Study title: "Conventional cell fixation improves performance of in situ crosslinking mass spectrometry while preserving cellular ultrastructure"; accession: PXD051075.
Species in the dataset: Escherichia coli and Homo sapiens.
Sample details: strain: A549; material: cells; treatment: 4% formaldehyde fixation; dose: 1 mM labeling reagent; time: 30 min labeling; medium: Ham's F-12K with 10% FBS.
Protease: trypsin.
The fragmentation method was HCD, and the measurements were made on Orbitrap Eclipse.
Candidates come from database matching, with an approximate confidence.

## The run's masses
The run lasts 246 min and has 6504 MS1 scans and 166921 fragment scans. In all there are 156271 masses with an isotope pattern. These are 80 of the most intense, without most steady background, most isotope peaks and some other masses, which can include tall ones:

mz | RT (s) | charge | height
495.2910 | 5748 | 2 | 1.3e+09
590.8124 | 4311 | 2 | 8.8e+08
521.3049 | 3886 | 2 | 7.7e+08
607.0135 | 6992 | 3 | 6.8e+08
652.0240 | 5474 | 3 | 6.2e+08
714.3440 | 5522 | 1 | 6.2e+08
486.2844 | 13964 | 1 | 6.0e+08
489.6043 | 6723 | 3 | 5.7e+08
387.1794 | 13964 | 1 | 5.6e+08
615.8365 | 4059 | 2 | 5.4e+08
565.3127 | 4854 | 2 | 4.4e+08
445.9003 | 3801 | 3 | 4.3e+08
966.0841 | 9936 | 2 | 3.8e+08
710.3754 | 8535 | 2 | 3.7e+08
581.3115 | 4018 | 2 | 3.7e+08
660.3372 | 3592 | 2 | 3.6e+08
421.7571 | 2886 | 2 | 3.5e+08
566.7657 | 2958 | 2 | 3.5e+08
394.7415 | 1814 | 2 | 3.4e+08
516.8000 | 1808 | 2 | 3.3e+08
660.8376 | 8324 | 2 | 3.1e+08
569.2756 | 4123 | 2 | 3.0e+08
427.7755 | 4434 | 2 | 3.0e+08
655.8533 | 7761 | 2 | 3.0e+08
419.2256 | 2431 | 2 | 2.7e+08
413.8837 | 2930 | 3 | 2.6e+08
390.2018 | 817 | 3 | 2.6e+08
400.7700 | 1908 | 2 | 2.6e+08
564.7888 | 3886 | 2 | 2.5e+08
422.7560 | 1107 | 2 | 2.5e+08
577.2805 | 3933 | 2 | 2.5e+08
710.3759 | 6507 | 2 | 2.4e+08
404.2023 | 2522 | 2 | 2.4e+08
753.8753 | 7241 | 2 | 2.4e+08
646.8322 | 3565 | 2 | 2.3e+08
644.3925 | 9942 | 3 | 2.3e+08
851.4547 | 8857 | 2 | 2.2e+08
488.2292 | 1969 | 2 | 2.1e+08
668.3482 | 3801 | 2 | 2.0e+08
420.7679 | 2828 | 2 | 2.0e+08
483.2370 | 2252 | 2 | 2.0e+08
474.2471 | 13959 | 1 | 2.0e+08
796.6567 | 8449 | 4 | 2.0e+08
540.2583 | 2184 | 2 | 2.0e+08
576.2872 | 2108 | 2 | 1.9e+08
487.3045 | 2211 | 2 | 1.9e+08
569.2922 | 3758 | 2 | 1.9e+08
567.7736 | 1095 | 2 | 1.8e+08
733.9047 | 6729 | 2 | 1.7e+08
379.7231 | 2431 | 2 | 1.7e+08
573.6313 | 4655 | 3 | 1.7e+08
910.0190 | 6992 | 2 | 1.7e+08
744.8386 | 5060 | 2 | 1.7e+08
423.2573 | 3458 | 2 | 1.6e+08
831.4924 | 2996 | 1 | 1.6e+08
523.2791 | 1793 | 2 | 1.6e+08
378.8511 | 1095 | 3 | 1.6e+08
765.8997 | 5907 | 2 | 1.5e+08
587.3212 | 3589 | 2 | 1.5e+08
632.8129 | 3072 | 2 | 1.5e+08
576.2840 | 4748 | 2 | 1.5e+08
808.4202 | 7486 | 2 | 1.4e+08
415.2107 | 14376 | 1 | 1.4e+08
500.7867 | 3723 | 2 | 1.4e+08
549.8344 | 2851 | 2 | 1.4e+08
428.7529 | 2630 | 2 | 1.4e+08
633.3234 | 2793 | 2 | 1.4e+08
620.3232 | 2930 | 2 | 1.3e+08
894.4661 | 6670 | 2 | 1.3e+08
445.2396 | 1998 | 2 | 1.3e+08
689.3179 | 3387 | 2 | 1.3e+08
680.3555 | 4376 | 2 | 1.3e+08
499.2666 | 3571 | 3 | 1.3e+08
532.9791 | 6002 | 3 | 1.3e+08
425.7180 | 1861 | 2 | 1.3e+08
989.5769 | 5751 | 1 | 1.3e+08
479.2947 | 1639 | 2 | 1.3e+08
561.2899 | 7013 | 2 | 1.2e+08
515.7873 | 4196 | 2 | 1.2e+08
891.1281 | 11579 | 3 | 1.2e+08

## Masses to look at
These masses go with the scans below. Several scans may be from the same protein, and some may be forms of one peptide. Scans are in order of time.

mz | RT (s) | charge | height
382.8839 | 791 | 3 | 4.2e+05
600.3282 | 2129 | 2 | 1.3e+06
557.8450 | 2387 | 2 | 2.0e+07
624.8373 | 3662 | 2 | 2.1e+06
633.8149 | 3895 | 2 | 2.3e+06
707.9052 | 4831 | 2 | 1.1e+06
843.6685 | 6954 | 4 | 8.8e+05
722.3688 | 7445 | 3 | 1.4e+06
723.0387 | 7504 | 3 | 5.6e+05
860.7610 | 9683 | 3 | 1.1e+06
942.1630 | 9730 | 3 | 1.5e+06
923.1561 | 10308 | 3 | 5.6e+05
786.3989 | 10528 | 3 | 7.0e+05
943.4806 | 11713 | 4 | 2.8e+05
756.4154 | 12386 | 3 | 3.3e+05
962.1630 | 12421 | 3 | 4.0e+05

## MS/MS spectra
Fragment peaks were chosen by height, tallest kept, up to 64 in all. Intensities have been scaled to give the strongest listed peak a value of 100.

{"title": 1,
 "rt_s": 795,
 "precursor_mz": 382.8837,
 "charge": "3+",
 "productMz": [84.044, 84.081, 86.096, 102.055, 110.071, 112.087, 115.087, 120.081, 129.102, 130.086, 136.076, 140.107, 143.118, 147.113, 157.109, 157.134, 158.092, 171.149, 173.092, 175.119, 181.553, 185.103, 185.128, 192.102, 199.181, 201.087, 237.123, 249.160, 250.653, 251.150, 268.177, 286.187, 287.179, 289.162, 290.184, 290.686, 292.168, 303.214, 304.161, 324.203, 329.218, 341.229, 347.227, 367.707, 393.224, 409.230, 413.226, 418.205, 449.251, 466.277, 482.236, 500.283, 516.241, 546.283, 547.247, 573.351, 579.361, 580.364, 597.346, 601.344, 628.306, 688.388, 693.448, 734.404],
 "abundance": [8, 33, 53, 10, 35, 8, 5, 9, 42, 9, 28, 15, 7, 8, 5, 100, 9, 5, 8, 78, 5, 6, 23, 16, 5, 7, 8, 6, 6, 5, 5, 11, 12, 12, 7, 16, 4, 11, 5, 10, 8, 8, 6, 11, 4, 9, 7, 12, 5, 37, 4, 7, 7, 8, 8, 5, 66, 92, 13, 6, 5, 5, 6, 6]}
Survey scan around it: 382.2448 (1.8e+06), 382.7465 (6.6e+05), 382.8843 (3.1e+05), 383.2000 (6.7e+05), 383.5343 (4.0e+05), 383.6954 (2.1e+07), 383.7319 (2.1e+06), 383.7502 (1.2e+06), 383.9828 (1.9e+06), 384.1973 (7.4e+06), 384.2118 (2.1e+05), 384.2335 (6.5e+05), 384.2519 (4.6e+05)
Best hit: VAELHK[Propionyl]THR (confidence 0.90)
Protein: Band 4.1-like protein 2 (EPB41L2, O43491)
Explained peaks:
| m/z | ion |
|---|---|
| 175.119 | y1 +R |
| 413.226 | y3 +TH |
| 597.346 | y4 +K[Propionyl] |
| 734.404 | y5 +H |
| 157.109 | y1-18 |
| 158.092 | y1-17 |
| 409.230 | b7-18^2 |
| 143.118 | a2 |
| 84.044 | immonium E-18 |
| 86.096 | immonium L/I |
| 102.055 | immonium E |
| 110.071 | immonium H |
| 112.087 | immonium R-17 |

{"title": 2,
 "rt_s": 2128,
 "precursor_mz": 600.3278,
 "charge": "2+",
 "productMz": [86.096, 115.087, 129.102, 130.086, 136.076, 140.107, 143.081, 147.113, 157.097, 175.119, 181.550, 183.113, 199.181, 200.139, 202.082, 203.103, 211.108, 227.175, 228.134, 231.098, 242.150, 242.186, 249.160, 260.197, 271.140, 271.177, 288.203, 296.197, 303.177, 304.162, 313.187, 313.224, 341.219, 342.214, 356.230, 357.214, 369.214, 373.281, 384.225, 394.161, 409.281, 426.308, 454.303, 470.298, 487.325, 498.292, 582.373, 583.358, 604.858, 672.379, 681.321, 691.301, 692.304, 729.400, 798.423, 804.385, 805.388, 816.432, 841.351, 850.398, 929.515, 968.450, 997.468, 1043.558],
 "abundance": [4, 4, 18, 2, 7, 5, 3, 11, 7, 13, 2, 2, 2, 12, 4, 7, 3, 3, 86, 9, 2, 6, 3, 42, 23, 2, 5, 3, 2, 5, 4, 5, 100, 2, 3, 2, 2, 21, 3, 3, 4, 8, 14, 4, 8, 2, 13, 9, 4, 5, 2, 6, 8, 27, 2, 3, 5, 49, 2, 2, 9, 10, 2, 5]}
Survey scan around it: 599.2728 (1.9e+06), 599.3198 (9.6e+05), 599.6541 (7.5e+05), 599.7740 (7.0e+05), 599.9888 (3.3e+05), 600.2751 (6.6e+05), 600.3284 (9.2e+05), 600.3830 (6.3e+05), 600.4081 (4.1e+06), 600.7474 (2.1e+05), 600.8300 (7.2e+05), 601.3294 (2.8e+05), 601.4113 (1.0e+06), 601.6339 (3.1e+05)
Best hit: GVNLSGGQK[Propionyl]QR (confidence 0.90)
Protein: Multidrug resistance-associated protein 1 (ABCC1, P33527)
Explained peaks:
| m/z | ion |
|---|---|
| 175.119 | y1 +R |
| 303.177 | y2 +Q |
| 672.379 | y5 +GQK[Propionyl] |
| 729.400 | y6 +G |
| 816.432 | y7 +S |
| 929.515 | y8 +L |
| 1043.558 | y9 +N |
| 157.097 | b2 +GV |
| 271.140 | b3 +N |
| 384.225 | b4 +L |
| 798.423 | y7-18 |
| 129.102 | a2 |
| 356.230 | a4 |
| 202.082 | internal SGG |
| 86.096 | immonium L/I |

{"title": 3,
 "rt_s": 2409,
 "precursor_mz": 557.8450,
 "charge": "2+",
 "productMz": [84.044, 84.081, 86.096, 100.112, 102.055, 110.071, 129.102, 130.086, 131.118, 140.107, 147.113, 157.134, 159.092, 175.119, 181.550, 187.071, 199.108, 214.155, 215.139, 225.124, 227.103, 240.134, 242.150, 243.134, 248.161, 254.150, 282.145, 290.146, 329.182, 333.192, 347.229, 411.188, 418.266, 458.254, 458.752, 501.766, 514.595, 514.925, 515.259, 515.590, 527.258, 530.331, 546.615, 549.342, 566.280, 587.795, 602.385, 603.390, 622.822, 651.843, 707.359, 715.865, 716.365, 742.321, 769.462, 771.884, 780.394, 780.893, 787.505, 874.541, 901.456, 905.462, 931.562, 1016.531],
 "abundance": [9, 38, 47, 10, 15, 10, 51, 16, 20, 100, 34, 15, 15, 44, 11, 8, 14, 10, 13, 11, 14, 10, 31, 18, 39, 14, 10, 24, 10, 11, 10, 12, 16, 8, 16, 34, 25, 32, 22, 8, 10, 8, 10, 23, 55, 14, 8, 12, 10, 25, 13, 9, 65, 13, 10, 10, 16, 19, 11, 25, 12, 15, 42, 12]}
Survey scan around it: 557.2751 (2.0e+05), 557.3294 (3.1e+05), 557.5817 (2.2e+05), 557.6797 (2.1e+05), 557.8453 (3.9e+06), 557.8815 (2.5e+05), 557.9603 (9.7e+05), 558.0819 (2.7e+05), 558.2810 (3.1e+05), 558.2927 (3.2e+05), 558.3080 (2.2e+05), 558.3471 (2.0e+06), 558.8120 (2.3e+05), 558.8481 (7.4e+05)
Best hit: TVAQIK[Propionyl]ATVK (confidence 0.40)
Protein: BPTF-associated chromatin complex component 1 (BACC1, Q8IXM2), if the peptide is right
Explained peaks:
| m/z | ion |
|---|---|
| 147.113 | y1 +K |
| 347.229 | y3 +TV |
| 418.266 | y4 +A |
| 602.385 | y5 +K[Propionyl] |
| 129.102 | y1-18 |
| 130.086 | y1-17 |
| 254.150 | b3-18 |
| 549.342 | precursor-17^2 |
| 84.044 | immonium Q-17 |
| 84.081 | immonium K-17 |
| 86.096 | immonium L/I |

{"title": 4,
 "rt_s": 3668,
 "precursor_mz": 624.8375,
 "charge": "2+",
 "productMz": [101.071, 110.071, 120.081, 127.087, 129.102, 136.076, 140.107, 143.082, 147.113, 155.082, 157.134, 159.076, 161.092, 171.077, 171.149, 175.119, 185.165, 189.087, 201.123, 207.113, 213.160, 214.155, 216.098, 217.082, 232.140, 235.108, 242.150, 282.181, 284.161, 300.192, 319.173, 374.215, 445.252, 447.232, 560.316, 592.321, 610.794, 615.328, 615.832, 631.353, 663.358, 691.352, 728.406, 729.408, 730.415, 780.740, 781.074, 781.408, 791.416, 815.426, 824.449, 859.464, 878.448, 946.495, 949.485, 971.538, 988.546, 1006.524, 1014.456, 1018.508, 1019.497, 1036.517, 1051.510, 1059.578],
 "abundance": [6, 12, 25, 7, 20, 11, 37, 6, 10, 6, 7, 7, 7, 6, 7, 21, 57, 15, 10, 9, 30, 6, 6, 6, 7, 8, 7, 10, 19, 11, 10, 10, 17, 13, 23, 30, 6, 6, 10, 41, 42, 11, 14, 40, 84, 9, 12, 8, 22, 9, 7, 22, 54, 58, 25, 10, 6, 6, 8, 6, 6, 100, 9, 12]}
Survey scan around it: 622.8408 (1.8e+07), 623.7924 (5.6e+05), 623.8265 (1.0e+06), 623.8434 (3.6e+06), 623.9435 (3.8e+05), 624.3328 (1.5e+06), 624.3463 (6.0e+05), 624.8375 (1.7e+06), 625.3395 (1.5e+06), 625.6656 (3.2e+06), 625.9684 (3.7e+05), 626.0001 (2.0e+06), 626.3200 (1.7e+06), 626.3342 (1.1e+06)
Best hit: VLSASQAFAAQR (confidence 0.99)
Protein: 1-acyl-sn-glycerol-3-phosphate acyltransferase epsilon (AGPAT5, Q9NUQ2)
Explained peaks:
| m/z | ion |
|---|---|
| 175.119 | y1 +R |
| 374.215 | y3 +AQ |
| 445.252 | y4 +A |
| 592.321 | y5 +F |
| 663.358 | y6 +A |
| 791.416 | y7 +Q |
| 878.448 | y8 +S |
| 949.485 | y9 +A |
| 1036.517 | y10 +S |
| 213.160 | b2 +VL |
| 300.192 | b3 +S |
| 946.495 | b10 |
| 1018.508 | y10-18 |
| 1019.497 | y10-17 |
| 282.181 | b3-18 |
| 185.165 | a2 |
| 615.832 | precursor-18^2 |
| 143.082 | internal AA |
| 159.076 | internal SA |
| 201.123 | internal LS |
| 216.098 | internal SQ |
| 101.071 | immonium Q |
| 120.081 | immonium F |

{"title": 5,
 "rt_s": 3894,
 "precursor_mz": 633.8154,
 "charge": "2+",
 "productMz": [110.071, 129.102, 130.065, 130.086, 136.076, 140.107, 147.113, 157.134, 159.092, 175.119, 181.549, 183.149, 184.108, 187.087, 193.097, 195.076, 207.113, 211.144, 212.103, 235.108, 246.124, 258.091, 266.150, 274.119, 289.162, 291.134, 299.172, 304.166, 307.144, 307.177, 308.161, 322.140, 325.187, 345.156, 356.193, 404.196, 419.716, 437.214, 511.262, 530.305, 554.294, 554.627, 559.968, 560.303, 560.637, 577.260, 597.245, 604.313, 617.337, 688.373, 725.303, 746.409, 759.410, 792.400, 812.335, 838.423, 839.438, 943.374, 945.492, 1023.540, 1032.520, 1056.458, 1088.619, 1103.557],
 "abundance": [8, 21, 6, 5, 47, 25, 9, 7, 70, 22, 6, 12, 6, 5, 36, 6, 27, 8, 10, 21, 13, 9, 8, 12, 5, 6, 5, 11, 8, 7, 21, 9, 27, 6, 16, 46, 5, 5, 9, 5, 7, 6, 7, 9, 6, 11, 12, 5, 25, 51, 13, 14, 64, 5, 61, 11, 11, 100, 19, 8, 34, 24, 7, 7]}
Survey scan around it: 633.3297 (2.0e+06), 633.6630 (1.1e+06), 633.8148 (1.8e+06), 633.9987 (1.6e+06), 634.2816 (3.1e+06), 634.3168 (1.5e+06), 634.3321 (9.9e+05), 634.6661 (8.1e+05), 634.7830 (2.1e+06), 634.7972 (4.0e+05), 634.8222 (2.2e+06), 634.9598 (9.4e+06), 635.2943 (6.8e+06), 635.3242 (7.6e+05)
Best hit: YASWAASQINR (confidence 0.99)
Protein: ER membrane protein complex subunit 2 (EMC2, Q15006)
Explained peaks:
| m/z | ion |
|---|---|
| 175.119 | y1 +R |
| 289.162 | y2 +N |
| 530.305 | y4 +QI |
| 617.337 | y5 +S |
| 688.373 | y6 +A |
| 759.410 | y7 +A |
| 945.492 | y8 +W |
| 1032.520 | y9 +S |
| 1103.557 | y10 +A |
| 235.108 | b2 +YA |
| 322.140 | b3 +S |
| 207.113 | a2 |
| 345.156 | internal ASW |
| 356.193 | internal QIN |
| 136.076 | immonium Y |
| 159.092 | immonium W |
Apparently also in the isolation window: NPIMSQC[Carbamidomethyl]FDR, charge 2, m/z 634.28; its peaks: b2 212.103, b3 325.187, y3 437.214, y4 597.245, y5 725.303, y6 812.335, y7 943.374, y8 1056.458

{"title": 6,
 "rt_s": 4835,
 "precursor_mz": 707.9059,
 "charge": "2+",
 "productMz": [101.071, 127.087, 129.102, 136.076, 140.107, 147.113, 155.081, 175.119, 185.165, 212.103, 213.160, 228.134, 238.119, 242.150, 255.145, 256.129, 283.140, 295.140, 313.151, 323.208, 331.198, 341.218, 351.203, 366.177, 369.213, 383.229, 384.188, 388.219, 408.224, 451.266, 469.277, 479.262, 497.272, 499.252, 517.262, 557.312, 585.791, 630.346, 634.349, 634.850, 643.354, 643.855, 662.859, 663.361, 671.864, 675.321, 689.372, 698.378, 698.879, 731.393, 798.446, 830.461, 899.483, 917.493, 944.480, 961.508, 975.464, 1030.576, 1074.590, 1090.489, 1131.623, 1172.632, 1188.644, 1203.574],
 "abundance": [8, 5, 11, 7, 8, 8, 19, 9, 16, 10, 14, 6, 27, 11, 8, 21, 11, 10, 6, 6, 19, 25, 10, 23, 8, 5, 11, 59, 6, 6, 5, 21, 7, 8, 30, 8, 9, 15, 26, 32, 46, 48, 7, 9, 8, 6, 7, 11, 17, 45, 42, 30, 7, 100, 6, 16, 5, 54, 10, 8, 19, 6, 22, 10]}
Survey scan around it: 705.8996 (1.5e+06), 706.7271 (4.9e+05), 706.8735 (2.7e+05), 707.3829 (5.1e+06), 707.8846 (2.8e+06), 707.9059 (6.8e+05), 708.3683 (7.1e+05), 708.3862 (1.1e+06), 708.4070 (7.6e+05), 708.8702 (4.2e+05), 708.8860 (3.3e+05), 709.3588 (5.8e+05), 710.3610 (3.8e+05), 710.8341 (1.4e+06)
Best hit: no confident match
A peptide near this m/z would explain some peaks: AGPGTLSVTIEGPSK, charge 2, m/z 707.38; its peaks: y1 147.113, b4 283.140, y3 331.198, b5 384.188, y4 388.219, b6 497.272, y5 517.262, y6 630.346, y7 731.393, y8 830.461, y9 917.493, y10 1030.576, y11 1131.623, y12 1188.644

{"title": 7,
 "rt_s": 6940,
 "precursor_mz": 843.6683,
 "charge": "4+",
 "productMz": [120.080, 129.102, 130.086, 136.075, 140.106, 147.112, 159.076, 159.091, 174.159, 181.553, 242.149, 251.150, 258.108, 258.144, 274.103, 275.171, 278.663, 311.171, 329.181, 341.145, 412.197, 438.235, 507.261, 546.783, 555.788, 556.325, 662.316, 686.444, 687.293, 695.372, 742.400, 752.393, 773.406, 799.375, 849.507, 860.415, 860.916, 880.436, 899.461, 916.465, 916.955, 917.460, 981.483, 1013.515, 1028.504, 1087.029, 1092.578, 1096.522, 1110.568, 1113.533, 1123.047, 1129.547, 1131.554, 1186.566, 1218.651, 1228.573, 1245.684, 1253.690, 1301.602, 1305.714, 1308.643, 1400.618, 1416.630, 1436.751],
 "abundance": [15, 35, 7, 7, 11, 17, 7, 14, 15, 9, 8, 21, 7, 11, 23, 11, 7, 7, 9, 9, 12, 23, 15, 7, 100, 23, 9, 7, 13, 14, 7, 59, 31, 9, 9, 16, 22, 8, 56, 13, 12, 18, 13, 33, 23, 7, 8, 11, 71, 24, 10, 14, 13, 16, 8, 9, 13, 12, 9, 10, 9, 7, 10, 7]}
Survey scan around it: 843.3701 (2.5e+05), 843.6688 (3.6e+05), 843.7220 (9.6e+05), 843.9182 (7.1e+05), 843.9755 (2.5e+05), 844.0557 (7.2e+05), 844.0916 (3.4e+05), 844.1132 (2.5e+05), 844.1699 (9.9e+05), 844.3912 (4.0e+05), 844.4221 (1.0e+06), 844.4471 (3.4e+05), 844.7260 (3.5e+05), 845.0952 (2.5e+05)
Best hit: LKEYSETEKEAPWQIQETAPPSSWPQVGR (confidence 0.90)
Protein: Multidrug resistance-associated protein 1 (ABCC1, P33527)
Explained peaks:
| m/z | ion |
|---|---|
| 556.325 | y5 |
| 278.663 | y5^2 |
| 742.400 | y6 +W |
| 916.465 | y8 +SS |
| 1013.515 | y9 +P |
| 507.261 | y9^2 |
| 1110.568 | y10 +P |
| 555.788 | y10^2 |
| 311.171 | b5^2 |
| 1308.643 | b11 |
| 860.415 | b14^2 +PWQ |
| 916.955 | b15^2 +I |
| 1131.554 | b19^2 |
| 546.783 | y10-18^2 |
| 1087.029 | b18-18^2 |
| 1123.047 | b19-17^2 |
| 329.181 | internal KEA |
| 412.197 | internal PWQ |
| 136.075 | immonium Y |
| 159.091 | immonium W |
| 860.916 | b14^2 iso1 |
| 917.460 | b15^2 iso1 |

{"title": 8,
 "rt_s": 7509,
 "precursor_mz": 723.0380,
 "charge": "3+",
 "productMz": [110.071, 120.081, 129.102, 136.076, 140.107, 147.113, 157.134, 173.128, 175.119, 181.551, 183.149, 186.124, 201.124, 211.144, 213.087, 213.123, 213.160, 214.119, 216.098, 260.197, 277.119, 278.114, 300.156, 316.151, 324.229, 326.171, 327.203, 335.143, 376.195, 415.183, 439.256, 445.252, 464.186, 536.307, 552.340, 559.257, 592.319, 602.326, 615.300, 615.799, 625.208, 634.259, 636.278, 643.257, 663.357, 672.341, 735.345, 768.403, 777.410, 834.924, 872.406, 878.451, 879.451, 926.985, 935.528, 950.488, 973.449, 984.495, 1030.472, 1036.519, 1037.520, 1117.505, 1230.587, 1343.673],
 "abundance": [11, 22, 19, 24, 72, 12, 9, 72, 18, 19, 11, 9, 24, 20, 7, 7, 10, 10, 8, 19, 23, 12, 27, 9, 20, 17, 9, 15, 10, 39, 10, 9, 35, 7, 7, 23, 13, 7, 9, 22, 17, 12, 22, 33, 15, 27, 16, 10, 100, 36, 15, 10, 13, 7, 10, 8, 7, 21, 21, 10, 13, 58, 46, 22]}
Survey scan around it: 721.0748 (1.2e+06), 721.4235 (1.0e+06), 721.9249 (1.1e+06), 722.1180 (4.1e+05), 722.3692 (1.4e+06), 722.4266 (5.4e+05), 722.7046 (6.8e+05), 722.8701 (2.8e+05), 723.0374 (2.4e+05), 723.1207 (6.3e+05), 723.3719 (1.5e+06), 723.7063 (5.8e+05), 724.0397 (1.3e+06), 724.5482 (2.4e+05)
Best hit: YNPEQTK[Propionyl]VLSASQAFAAQR at M+2 (confidence 0.40)
Protein: 1-acyl-sn-glycerol-3-phosphate acyltransferase epsilon (AGPAT5, Q9NUQ2), if the peptide is right
Explained peaks:
| m/z | ion |
|---|---|
| 175.119 | y1 +R |
| 445.252 | y4 +AAQ |
| 592.319 | y5 +F |
| 663.357 | y6 +A |
| 878.451 | y8 +SQ |
| 1036.519 | y10 +SA |
| 278.114 | b2 +YN |
| 120.081 | immonium F |
| 136.076 | immonium Y |
| 879.451 | y8 iso1 |
| 1037.520 | y10 iso1 |

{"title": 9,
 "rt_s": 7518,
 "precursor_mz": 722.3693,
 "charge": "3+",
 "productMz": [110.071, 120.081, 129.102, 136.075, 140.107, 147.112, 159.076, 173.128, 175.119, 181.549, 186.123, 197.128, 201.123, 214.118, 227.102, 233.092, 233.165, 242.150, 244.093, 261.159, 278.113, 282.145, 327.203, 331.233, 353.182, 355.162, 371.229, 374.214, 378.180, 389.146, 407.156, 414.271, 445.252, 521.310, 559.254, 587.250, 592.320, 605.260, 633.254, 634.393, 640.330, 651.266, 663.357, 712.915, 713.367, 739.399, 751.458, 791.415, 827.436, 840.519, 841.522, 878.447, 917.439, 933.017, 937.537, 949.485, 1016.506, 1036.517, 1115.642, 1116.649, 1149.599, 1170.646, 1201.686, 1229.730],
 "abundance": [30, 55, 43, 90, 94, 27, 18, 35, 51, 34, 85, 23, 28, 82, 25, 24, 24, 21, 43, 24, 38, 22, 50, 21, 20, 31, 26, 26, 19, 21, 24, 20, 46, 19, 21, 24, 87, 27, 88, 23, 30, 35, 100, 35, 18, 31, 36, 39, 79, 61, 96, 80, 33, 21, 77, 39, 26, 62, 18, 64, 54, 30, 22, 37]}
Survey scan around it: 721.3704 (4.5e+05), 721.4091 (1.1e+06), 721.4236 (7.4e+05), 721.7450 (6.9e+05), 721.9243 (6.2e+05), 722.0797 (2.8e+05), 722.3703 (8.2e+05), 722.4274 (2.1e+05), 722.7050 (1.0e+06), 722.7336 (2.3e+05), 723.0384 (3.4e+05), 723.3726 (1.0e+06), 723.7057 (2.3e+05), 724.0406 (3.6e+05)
Against scan 4, the neutral mass is about 916.43 Da heavier. The peaks in common include scan 4's y3, y4, y5, y6, y7, y8, y9 and y10.
Best hit: YNPEQTK[Propionyl]VLSASQAFAAQR (confidence 0.85)
Protein: 1-acyl-sn-glycerol-3-phosphate acyltransferase epsilon (AGPAT5, Q9NUQ2)
Explained peaks:
| m/z | ion |
|---|---|
| 175.119 | y1 +R |
| 374.214 | y3 +AQ |
| 445.252 | y4 +A |
| 592.320 | y5 +F |
| 663.357 | y6 +A |
| 791.415 | y7 +Q |
| 878.447 | y8 +S |
| 949.485 | y9 +A |
| 1036.517 | y10 +S |
| 1149.599 | y11 +L |
| 278.113 | b2 +YN |
| 917.439 | b7 |
| 1016.506 | b8 +V |
| 355.162 | internal PEQ |
| 371.229 | internal VLSA |
| 640.330 | internal PEQTK[Propionyl] |
| 739.399 | internal PEQTK[Propionyl]V |
| 120.081 | immonium F |
| 136.075 | immonium Y |

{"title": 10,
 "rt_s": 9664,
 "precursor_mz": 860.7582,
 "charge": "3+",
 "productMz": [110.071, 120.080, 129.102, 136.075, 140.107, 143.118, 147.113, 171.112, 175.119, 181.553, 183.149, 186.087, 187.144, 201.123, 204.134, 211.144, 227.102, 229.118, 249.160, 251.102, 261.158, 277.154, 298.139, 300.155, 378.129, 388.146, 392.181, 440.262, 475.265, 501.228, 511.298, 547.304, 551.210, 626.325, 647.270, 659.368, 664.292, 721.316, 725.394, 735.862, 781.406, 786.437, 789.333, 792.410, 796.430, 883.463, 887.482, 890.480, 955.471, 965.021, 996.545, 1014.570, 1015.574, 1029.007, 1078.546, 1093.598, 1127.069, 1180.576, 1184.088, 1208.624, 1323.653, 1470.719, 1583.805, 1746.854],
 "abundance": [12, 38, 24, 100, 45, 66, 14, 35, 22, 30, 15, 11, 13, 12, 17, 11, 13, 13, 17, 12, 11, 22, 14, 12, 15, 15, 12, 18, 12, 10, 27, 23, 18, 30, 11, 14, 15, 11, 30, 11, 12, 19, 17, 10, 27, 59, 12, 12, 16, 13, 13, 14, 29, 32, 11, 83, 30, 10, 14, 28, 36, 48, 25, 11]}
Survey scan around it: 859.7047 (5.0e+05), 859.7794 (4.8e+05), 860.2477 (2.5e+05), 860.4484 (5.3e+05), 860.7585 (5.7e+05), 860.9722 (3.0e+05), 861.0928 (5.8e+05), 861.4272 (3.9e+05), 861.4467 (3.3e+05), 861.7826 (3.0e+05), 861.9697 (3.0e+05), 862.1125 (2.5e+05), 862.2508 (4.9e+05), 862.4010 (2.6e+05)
Best hit: AVYSNADIYLFDDPLSAVDAHVGK (confidence 0.99)
Protein: Multidrug resistance-associated protein 1 (ABCC1, P33527)
Explained peaks:
| m/z | ion |
|---|---|
| 147.113 | y1 +K |
| 204.134 | y2 +G |
| 440.262 | y4 +HV |
| 511.298 | y5 +A |
| 626.325 | y6 +D |
| 725.394 | y7 +V |
| 796.430 | y8 +A |
| 883.463 | y9 +S |
| 996.545 | y10 +L |
| 1093.598 | y11 +P |
| 547.304 | y11^2 |
| 1208.624 | y12 +D |
| 1323.653 | y13 +D |
| 1470.719 | y14 +F |
| 735.862 | y14^2 |
| 1583.805 | y15 +L |
| 792.410 | y15^2 |
| 1746.854 | y16 +Y |
| 171.112 | b2 +AV |
| 721.316 | b7 |
| 129.102 | y1-18 |
| 143.118 | a2 |
| 183.149 | internal PL-28 |
| 186.087 | internal NA |
| 201.123 | internal LS |
| 211.144 | internal PL |
| 229.118 | internal DI |
| 249.160 | internal IY-28 |
| 251.102 | internal YS |
| 261.158 | internal LF |
| 277.154 | internal IY |
| 300.155 | internal ADI |
| 378.129 | internal FDD |
| 388.146 | internal SNAD |
| 392.181 | internal DIY |
| 110.071 | immonium H |
| 120.080 | immonium F |
| 136.075 | immonium Y |

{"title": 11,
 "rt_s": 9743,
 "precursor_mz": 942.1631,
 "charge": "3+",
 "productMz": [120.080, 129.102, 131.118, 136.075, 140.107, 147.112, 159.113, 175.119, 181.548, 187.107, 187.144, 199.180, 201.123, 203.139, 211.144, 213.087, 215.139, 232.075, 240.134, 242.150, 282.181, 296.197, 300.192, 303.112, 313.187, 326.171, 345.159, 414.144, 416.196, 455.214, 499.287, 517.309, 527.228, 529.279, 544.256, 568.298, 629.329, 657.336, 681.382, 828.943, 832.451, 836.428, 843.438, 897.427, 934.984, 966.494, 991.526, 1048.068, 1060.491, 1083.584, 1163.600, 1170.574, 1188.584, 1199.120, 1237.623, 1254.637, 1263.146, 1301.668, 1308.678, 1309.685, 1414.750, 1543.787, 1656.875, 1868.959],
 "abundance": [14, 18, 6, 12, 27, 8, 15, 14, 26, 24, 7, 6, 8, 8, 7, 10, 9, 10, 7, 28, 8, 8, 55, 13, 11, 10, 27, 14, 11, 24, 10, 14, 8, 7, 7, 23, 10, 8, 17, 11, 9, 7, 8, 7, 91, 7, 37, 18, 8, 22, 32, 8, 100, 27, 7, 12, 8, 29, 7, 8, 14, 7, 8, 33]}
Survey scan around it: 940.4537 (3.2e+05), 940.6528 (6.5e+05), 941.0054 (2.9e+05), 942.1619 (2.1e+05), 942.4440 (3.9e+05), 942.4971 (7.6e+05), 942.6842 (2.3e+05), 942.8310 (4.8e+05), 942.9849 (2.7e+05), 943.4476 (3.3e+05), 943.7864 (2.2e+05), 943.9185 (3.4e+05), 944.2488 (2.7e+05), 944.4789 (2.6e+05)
Best hit: SVIQAC[Carbamidomethyl]ALLPDLEILPSGDRTEIGEK (confidence 0.99)
Protein: Multidrug resistance-associated protein 1 (ABCC1, P33527)
Explained peaks:
| m/z | ion |
|---|---|
| 147.112 | y1 +K |
| 832.451 | y7 |
| 1188.584 | y11 |
| 1301.668 | y12 +L |
| 1414.750 | y13 +I |
| 1543.787 | y14 +E |
| 1656.875 | y15 +L |
| 828.943 | y15^2 |
| 1868.959 | y17 +PD |
| 934.984 | y17^2 |
| 991.526 | y18^2 +L |
| 1048.068 | y19^2 +L |
| 1083.584 | y20^2 +A |
| 1163.600 | y21^2 +C[Carbamidomethyl] |
| 1199.120 | y22^2 +A |
| 1263.146 | y23^2 +Q |
| 187.107 | b2 +SV |
| 300.192 | b3 +I |
| 499.287 | b5 +QA |
| 843.438 | b8 +C[Carbamidomethyl]AL |
| 129.102 | y1-18 |
| 1170.574 | y11-18 |
| 1254.637 | y23-17^2 |
| 282.181 | b3-18 |
| 159.113 | a2 |
| 211.144 | internal LP |
| 213.087 | internal PD |
| 232.075 | internal AC[Carbamidomethyl] |
| 242.150 | internal IQ |
| 303.112 | internal AC[Carbamidomethyl]A |
| 313.187 | internal IQA |
| 326.171 | internal LPD |
| 345.159 | internal C[Carbamidomethyl]AL |
| 416.196 | internal AC[Carbamidomethyl]AL |
| 455.214 | internal PDLE |
| 568.298 | internal PDLEI |
| 681.382 | internal PDLEIL |

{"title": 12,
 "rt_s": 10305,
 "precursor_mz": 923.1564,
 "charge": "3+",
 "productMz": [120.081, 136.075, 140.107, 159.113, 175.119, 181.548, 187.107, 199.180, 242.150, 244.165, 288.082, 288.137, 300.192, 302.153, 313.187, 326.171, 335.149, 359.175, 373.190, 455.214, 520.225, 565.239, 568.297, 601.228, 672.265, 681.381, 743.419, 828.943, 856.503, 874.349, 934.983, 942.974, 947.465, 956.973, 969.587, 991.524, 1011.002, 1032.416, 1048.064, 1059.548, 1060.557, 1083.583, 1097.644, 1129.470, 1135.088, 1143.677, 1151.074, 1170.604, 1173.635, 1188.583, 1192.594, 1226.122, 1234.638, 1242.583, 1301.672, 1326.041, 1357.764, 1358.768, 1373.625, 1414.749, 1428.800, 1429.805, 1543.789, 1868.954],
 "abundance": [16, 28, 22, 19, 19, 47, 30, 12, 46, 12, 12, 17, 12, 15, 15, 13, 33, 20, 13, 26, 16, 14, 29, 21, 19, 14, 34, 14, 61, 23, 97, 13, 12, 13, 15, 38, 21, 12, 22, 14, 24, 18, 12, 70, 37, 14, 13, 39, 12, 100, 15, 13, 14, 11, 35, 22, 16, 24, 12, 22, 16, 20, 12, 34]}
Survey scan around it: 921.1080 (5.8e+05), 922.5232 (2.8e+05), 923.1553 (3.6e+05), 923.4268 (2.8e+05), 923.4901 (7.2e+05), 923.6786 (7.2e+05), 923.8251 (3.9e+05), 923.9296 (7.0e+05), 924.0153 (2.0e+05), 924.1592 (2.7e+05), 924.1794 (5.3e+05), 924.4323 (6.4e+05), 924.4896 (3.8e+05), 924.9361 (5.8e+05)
Against scan 11, this peptide measures about 57.02 Da lighter. Shared peaks include scan 11's y13, y14, y15^2, y17, y17^2, y18^2, y19^2 and y20^2. Moved by the same mass, divided by the ion's charge: scan 11's y21^2 to 1135.088, y22^2 to 1170.604, y23^2 to 1234.638.
Best hit: SVIQACALLPDLEILPSGDRTEIGEK (confidence 0.99)
Protein: Multidrug resistance-associated protein 1 (ABCC1, P33527)
Explained peaks:
| m/z | ion |
|---|---|
| 1188.583 | y11 |
| 1301.672 | y12 +L |
| 1414.749 | y13 +I |
| 1543.789 | y14 +E |
| 828.943 | y15^2 +L |
| 1868.954 | y17 +PD |
| 934.983 | y17^2 |
| 991.524 | y18^2 +L |
| 1048.064 | y19^2 +L |
| 1083.583 | y20^2 +A |
| 1135.088 | y21^2 +C |
| 1170.604 | y22^2 +A |
| 1234.638 | y23^2 +Q |
| 187.107 | b2 +SV |
| 300.192 | b3 +I |
| 1226.122 | y23-17^2 |
| 159.113 | a2 |
| 288.137 | internal CAL |
| 313.187 | internal IQA |
| 326.171 | internal LPD |
| 359.175 | internal ACAL |
| 455.214 | internal PDLE |
| 568.297 | internal PDLEI |
| 681.381 | internal PDLEIL |

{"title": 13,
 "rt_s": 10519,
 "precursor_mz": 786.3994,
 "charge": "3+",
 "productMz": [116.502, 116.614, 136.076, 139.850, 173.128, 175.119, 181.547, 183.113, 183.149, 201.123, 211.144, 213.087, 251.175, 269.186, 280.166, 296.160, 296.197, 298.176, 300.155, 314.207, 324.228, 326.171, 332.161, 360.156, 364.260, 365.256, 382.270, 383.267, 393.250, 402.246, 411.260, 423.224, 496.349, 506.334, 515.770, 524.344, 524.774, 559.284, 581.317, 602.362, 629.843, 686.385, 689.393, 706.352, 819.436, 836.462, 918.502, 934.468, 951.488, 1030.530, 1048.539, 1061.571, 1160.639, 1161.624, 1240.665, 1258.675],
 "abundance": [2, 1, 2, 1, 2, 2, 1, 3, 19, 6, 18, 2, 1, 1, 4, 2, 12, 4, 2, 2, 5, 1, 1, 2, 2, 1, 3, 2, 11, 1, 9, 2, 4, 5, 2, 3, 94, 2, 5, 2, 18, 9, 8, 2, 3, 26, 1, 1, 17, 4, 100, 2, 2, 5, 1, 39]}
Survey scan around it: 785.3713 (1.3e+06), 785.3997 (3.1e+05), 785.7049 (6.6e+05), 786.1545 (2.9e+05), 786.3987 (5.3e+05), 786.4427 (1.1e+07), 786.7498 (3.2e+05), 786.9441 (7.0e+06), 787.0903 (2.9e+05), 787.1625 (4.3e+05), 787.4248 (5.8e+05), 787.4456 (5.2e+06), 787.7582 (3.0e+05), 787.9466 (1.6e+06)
Best hit: LQSYVDAGTPMYLVIFPEGTR (confidence 0.85)
Protein: 1-acyl-sn-glycerol-3-phosphate acyltransferase epsilon (AGPAT5, Q9NUQ2)
Explained peaks:
| m/z | ion |
|---|---|
| 175.119 | y1 +R |
| 559.284 | y5 |
| 819.436 | y7 +IF |
| 918.502 | y8 +V |
| 136.076 | immonium Y |

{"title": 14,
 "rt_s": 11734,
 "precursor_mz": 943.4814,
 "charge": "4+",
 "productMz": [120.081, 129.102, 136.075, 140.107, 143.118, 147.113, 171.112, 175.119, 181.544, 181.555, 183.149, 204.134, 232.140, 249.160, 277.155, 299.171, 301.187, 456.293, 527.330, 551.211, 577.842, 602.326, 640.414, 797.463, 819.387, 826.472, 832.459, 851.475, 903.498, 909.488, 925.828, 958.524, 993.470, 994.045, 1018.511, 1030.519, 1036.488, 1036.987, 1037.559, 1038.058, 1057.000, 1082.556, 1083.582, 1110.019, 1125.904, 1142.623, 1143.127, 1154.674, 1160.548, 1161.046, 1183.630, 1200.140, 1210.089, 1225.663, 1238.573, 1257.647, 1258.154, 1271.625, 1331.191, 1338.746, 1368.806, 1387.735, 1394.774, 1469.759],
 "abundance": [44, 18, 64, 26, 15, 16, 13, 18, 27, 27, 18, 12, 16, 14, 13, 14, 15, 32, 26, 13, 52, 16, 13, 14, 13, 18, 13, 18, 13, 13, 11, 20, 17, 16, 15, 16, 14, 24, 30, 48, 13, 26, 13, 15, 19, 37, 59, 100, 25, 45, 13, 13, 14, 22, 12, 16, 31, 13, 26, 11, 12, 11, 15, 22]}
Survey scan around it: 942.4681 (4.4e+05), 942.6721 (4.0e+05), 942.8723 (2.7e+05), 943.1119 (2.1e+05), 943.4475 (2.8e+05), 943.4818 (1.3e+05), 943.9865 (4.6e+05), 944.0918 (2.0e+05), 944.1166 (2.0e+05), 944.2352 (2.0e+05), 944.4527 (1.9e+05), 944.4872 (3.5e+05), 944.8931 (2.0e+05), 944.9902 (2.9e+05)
Best hit: AVYSNADIYLFDDPLSAVDAHVGK[Propionyl]HIFENVIGPK (confidence 0.25)
Protein: Multidrug resistance-associated protein 1 (ABCC1, P33527), if the peptide is right
Explained peaks:
| m/z | ion |
|---|---|
| 147.113 | y1 +K |
| 301.187 | y3 +GP |
| 903.498 | y8 |
| 1394.774 | y12 |
| 851.475 | y15^2 +AHV |
| 958.524 | y17^2 +VD |
| 994.045 | y18^2 +A |
| 1037.559 | y19^2 +S |
| 1142.623 | y21^2 +PL |
| 1200.140 | y22^2 +D |
| 1257.647 | y23^2 +D |
| 1331.191 | y24^2 +F |
| 1387.735 | y25^2 +L |
| 171.112 | b2 +AV |
| 129.102 | y1-18 |
| 143.118 | a2 |
| 120.081 | immonium F |
| 136.075 | immonium Y |
| 1038.058 | y19^2 iso1 |
| 1143.127 | y21^2 iso1 |
| 1258.154 | y23^2 iso1 |

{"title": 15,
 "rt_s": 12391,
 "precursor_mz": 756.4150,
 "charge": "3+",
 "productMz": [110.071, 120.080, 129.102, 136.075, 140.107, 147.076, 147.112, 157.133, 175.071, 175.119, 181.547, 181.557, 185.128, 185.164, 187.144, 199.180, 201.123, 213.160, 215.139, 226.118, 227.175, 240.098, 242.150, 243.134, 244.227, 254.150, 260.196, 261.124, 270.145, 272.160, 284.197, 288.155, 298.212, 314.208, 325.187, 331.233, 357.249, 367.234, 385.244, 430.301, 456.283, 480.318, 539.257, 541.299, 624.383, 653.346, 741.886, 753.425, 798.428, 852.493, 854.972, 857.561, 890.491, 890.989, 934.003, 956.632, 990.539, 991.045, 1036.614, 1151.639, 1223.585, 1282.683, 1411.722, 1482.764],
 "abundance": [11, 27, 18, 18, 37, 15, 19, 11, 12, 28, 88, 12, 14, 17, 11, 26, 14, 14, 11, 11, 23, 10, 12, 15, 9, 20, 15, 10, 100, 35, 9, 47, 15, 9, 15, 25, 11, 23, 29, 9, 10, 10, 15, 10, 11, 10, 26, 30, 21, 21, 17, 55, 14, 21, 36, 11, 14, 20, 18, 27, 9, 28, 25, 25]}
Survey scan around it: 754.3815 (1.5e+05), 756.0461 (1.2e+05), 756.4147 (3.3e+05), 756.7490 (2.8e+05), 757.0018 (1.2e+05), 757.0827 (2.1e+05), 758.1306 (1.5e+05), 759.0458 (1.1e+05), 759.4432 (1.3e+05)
Best hit: SSLLSALLAEMDK[Propionyl]VEGHVAIK (confidence 0.90)
Protein: Multidrug resistance-associated protein 1 (ABCC1, P33527)
Explained peaks:
| m/z | ion |
|---|---|
| 147.112 | y1 +K |
| 260.196 | y2 +I |
| 331.233 | y3 +A |
| 430.301 | y4 +V |
| 624.383 | y6 +GH |
| 753.425 | y7 +E |
| 852.493 | y8 +V |
| 1036.614 | y9 +K[Propionyl] |
| 1151.639 | y10 +D |
| 1282.683 | y11 +M |
| 1411.722 | y12 +E |
| 1482.764 | y13 +A |
| 741.886 | y13^2 |
| 798.428 | y14^2 +L |
| 854.972 | y15^2 +L |
| 890.491 | y16^2 +A |
| 934.003 | y17^2 +S |
| 990.539 | y18^2 +L |
| 175.071 | b2 +SS |
| 288.155 | b3 +L |
| 129.102 | y1-18 |
| 314.208 | y3-17 |
| 270.145 | b3-18 |
| 541.299 | b6-18 |
| 147.076 | a2 |
| 157.133 | internal AL-28 |
| 185.128 | internal AL |
| 199.180 | internal LL-28 |
| 201.123 | internal SL |
| 227.175 | internal LL |
| 254.150 | internal LSA-18 |
| 272.160 | internal LSA |
| 284.197 | internal K[Propionyl]V |
| 298.212 | internal ALL |
| 385.244 | internal LLSA |
| 110.071 | immonium H |
| 890.989 | y16^2 iso1 |
| 991.045 | y18^2 iso1 |

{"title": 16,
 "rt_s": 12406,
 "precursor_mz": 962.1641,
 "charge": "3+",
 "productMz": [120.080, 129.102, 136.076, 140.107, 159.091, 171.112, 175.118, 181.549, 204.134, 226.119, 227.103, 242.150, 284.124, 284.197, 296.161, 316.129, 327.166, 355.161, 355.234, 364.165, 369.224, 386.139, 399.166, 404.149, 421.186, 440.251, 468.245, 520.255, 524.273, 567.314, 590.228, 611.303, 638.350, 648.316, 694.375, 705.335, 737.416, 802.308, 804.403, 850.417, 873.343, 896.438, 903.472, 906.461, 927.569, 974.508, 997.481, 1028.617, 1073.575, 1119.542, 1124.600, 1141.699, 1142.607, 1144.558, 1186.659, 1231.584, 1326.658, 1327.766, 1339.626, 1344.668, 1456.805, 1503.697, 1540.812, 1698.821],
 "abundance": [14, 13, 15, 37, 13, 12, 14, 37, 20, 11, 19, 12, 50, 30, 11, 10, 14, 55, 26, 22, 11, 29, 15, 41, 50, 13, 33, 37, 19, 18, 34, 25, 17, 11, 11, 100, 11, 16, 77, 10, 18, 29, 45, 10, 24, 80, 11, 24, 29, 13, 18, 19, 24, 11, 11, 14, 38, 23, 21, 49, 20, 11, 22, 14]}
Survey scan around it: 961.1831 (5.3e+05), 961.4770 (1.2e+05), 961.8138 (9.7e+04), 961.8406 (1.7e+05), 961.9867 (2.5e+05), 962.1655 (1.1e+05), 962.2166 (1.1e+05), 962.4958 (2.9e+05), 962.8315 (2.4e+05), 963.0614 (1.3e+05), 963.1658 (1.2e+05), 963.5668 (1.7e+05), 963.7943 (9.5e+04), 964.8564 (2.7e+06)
Best hit: SDPPTLN[Deamidated]GITFSIPEGALVAVVGQVGC[Carbamidomethyl]GK (confidence 0.95)
Protein: Multidrug resistance-associated protein 1 (ABCC1, P33527)
Explained peaks:
| m/z | ion |
|---|---|
| 204.134 | y2 +GK |
| 364.165 | y3 +C[Carbamidomethyl] |
| 421.186 | y4 +G |
| 520.255 | y5 +V |
| 648.316 | y6 +Q |
| 705.335 | y7 +G |
| 804.403 | y8 +V |
| 903.472 | y9 +V |
| 974.508 | y10 +A |
| 1073.575 | y11 +V |
| 1186.659 | y12 +L |
| 1540.812 | y16 |
| 611.303 | b6 |
| 896.438 | b9 +N[Deamidated]GI |
| 997.481 | b10 +T |
| 1144.558 | b11 +F |
| 1231.584 | b12 +S |
| 1344.668 | b13 +I |
| 1698.821 | b17 |
| 129.102 | y1-18 |
| 1326.658 | b13-18 |
| 171.112 | internal GI |
| 227.103 | internal PE |
| 242.150 | internal GAL |
| 284.124 | internal PEG |
| 284.197 | internal ALV |
| 296.161 | internal PPT |
| 355.161 | internal PEGA |
| 355.234 | internal ALVA |
| 468.245 | internal PEGAL |
| 524.273 | internal PPTLN[Deamidated] |
| 567.314 | internal PEGALV |
| 120.080 | immonium F |

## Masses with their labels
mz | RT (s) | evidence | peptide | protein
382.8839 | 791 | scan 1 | VAELHK[Propionyl]THR | EPB41L2
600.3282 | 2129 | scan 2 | GVNLSGGQK[Propionyl]QR | ABCC1
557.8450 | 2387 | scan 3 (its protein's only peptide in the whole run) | TVAQIK[Propionyl]ATVK (only a guess) | BACC1, if the peptide is right (rests on one peptide)
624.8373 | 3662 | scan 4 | VLSASQAFAAQR | AGPAT5
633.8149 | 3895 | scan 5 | YASWAASQINR | EMC2
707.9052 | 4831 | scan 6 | unlabelled | -
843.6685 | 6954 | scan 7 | LKEYSETEKEAPWQIQETAPPSSWPQVGR | ABCC1
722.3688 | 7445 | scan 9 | YNPEQTK[Propionyl]VLSASQAFAAQR | AGPAT5
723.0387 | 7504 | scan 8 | YNPEQTK[Propionyl]VLSASQAFAAQR at M+2 (only a guess) | AGPAT5, if the peptide is right
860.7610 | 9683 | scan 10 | AVYSNADIYLFDDPLSAVDAHVGK | ABCC1
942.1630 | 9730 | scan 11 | SVIQAC[Carbamidomethyl]ALLPDLEILPSGDRTEIGEK | ABCC1
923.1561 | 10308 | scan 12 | SVIQACALLPDLEILPSGDRTEIGEK | ABCC1
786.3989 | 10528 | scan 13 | LQSYVDAGTPMYLVIFPEGTR | AGPAT5
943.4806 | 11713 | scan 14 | AVYSNADIYLFDDPLSAVDAHVGK[Propionyl]HIFENVIGPK (only a guess) | ABCC1, if the peptide is right
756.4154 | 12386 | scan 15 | SSLLSALLAEMDK[Propionyl]VEGHVAIK | ABCC1
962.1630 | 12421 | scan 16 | SDPPTLN[Deamidated]GITFSIPEGALVAVVGQVGC[Carbamidomethyl]GK | ABCC1

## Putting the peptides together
- Scans 2, 7, 10, 11, 12, 15 and 16: 6 peptides of Multidrug resistance-associated protein 1 (ABCC1, P33527). These scans cover residues 656-705, 739-775, 781-804 and 1264-1292 of its 1531 residues. Scan 14 may belong here too.
- Scans 4, 9 and 13: 3 peptides of 1-acyl-sn-glycerol-3-phosphate acyltransferase epsilon (AGPAT5, Q9NUQ2). These scans cover residues 156-195 of its 364 residues. Scan 8 may belong here too.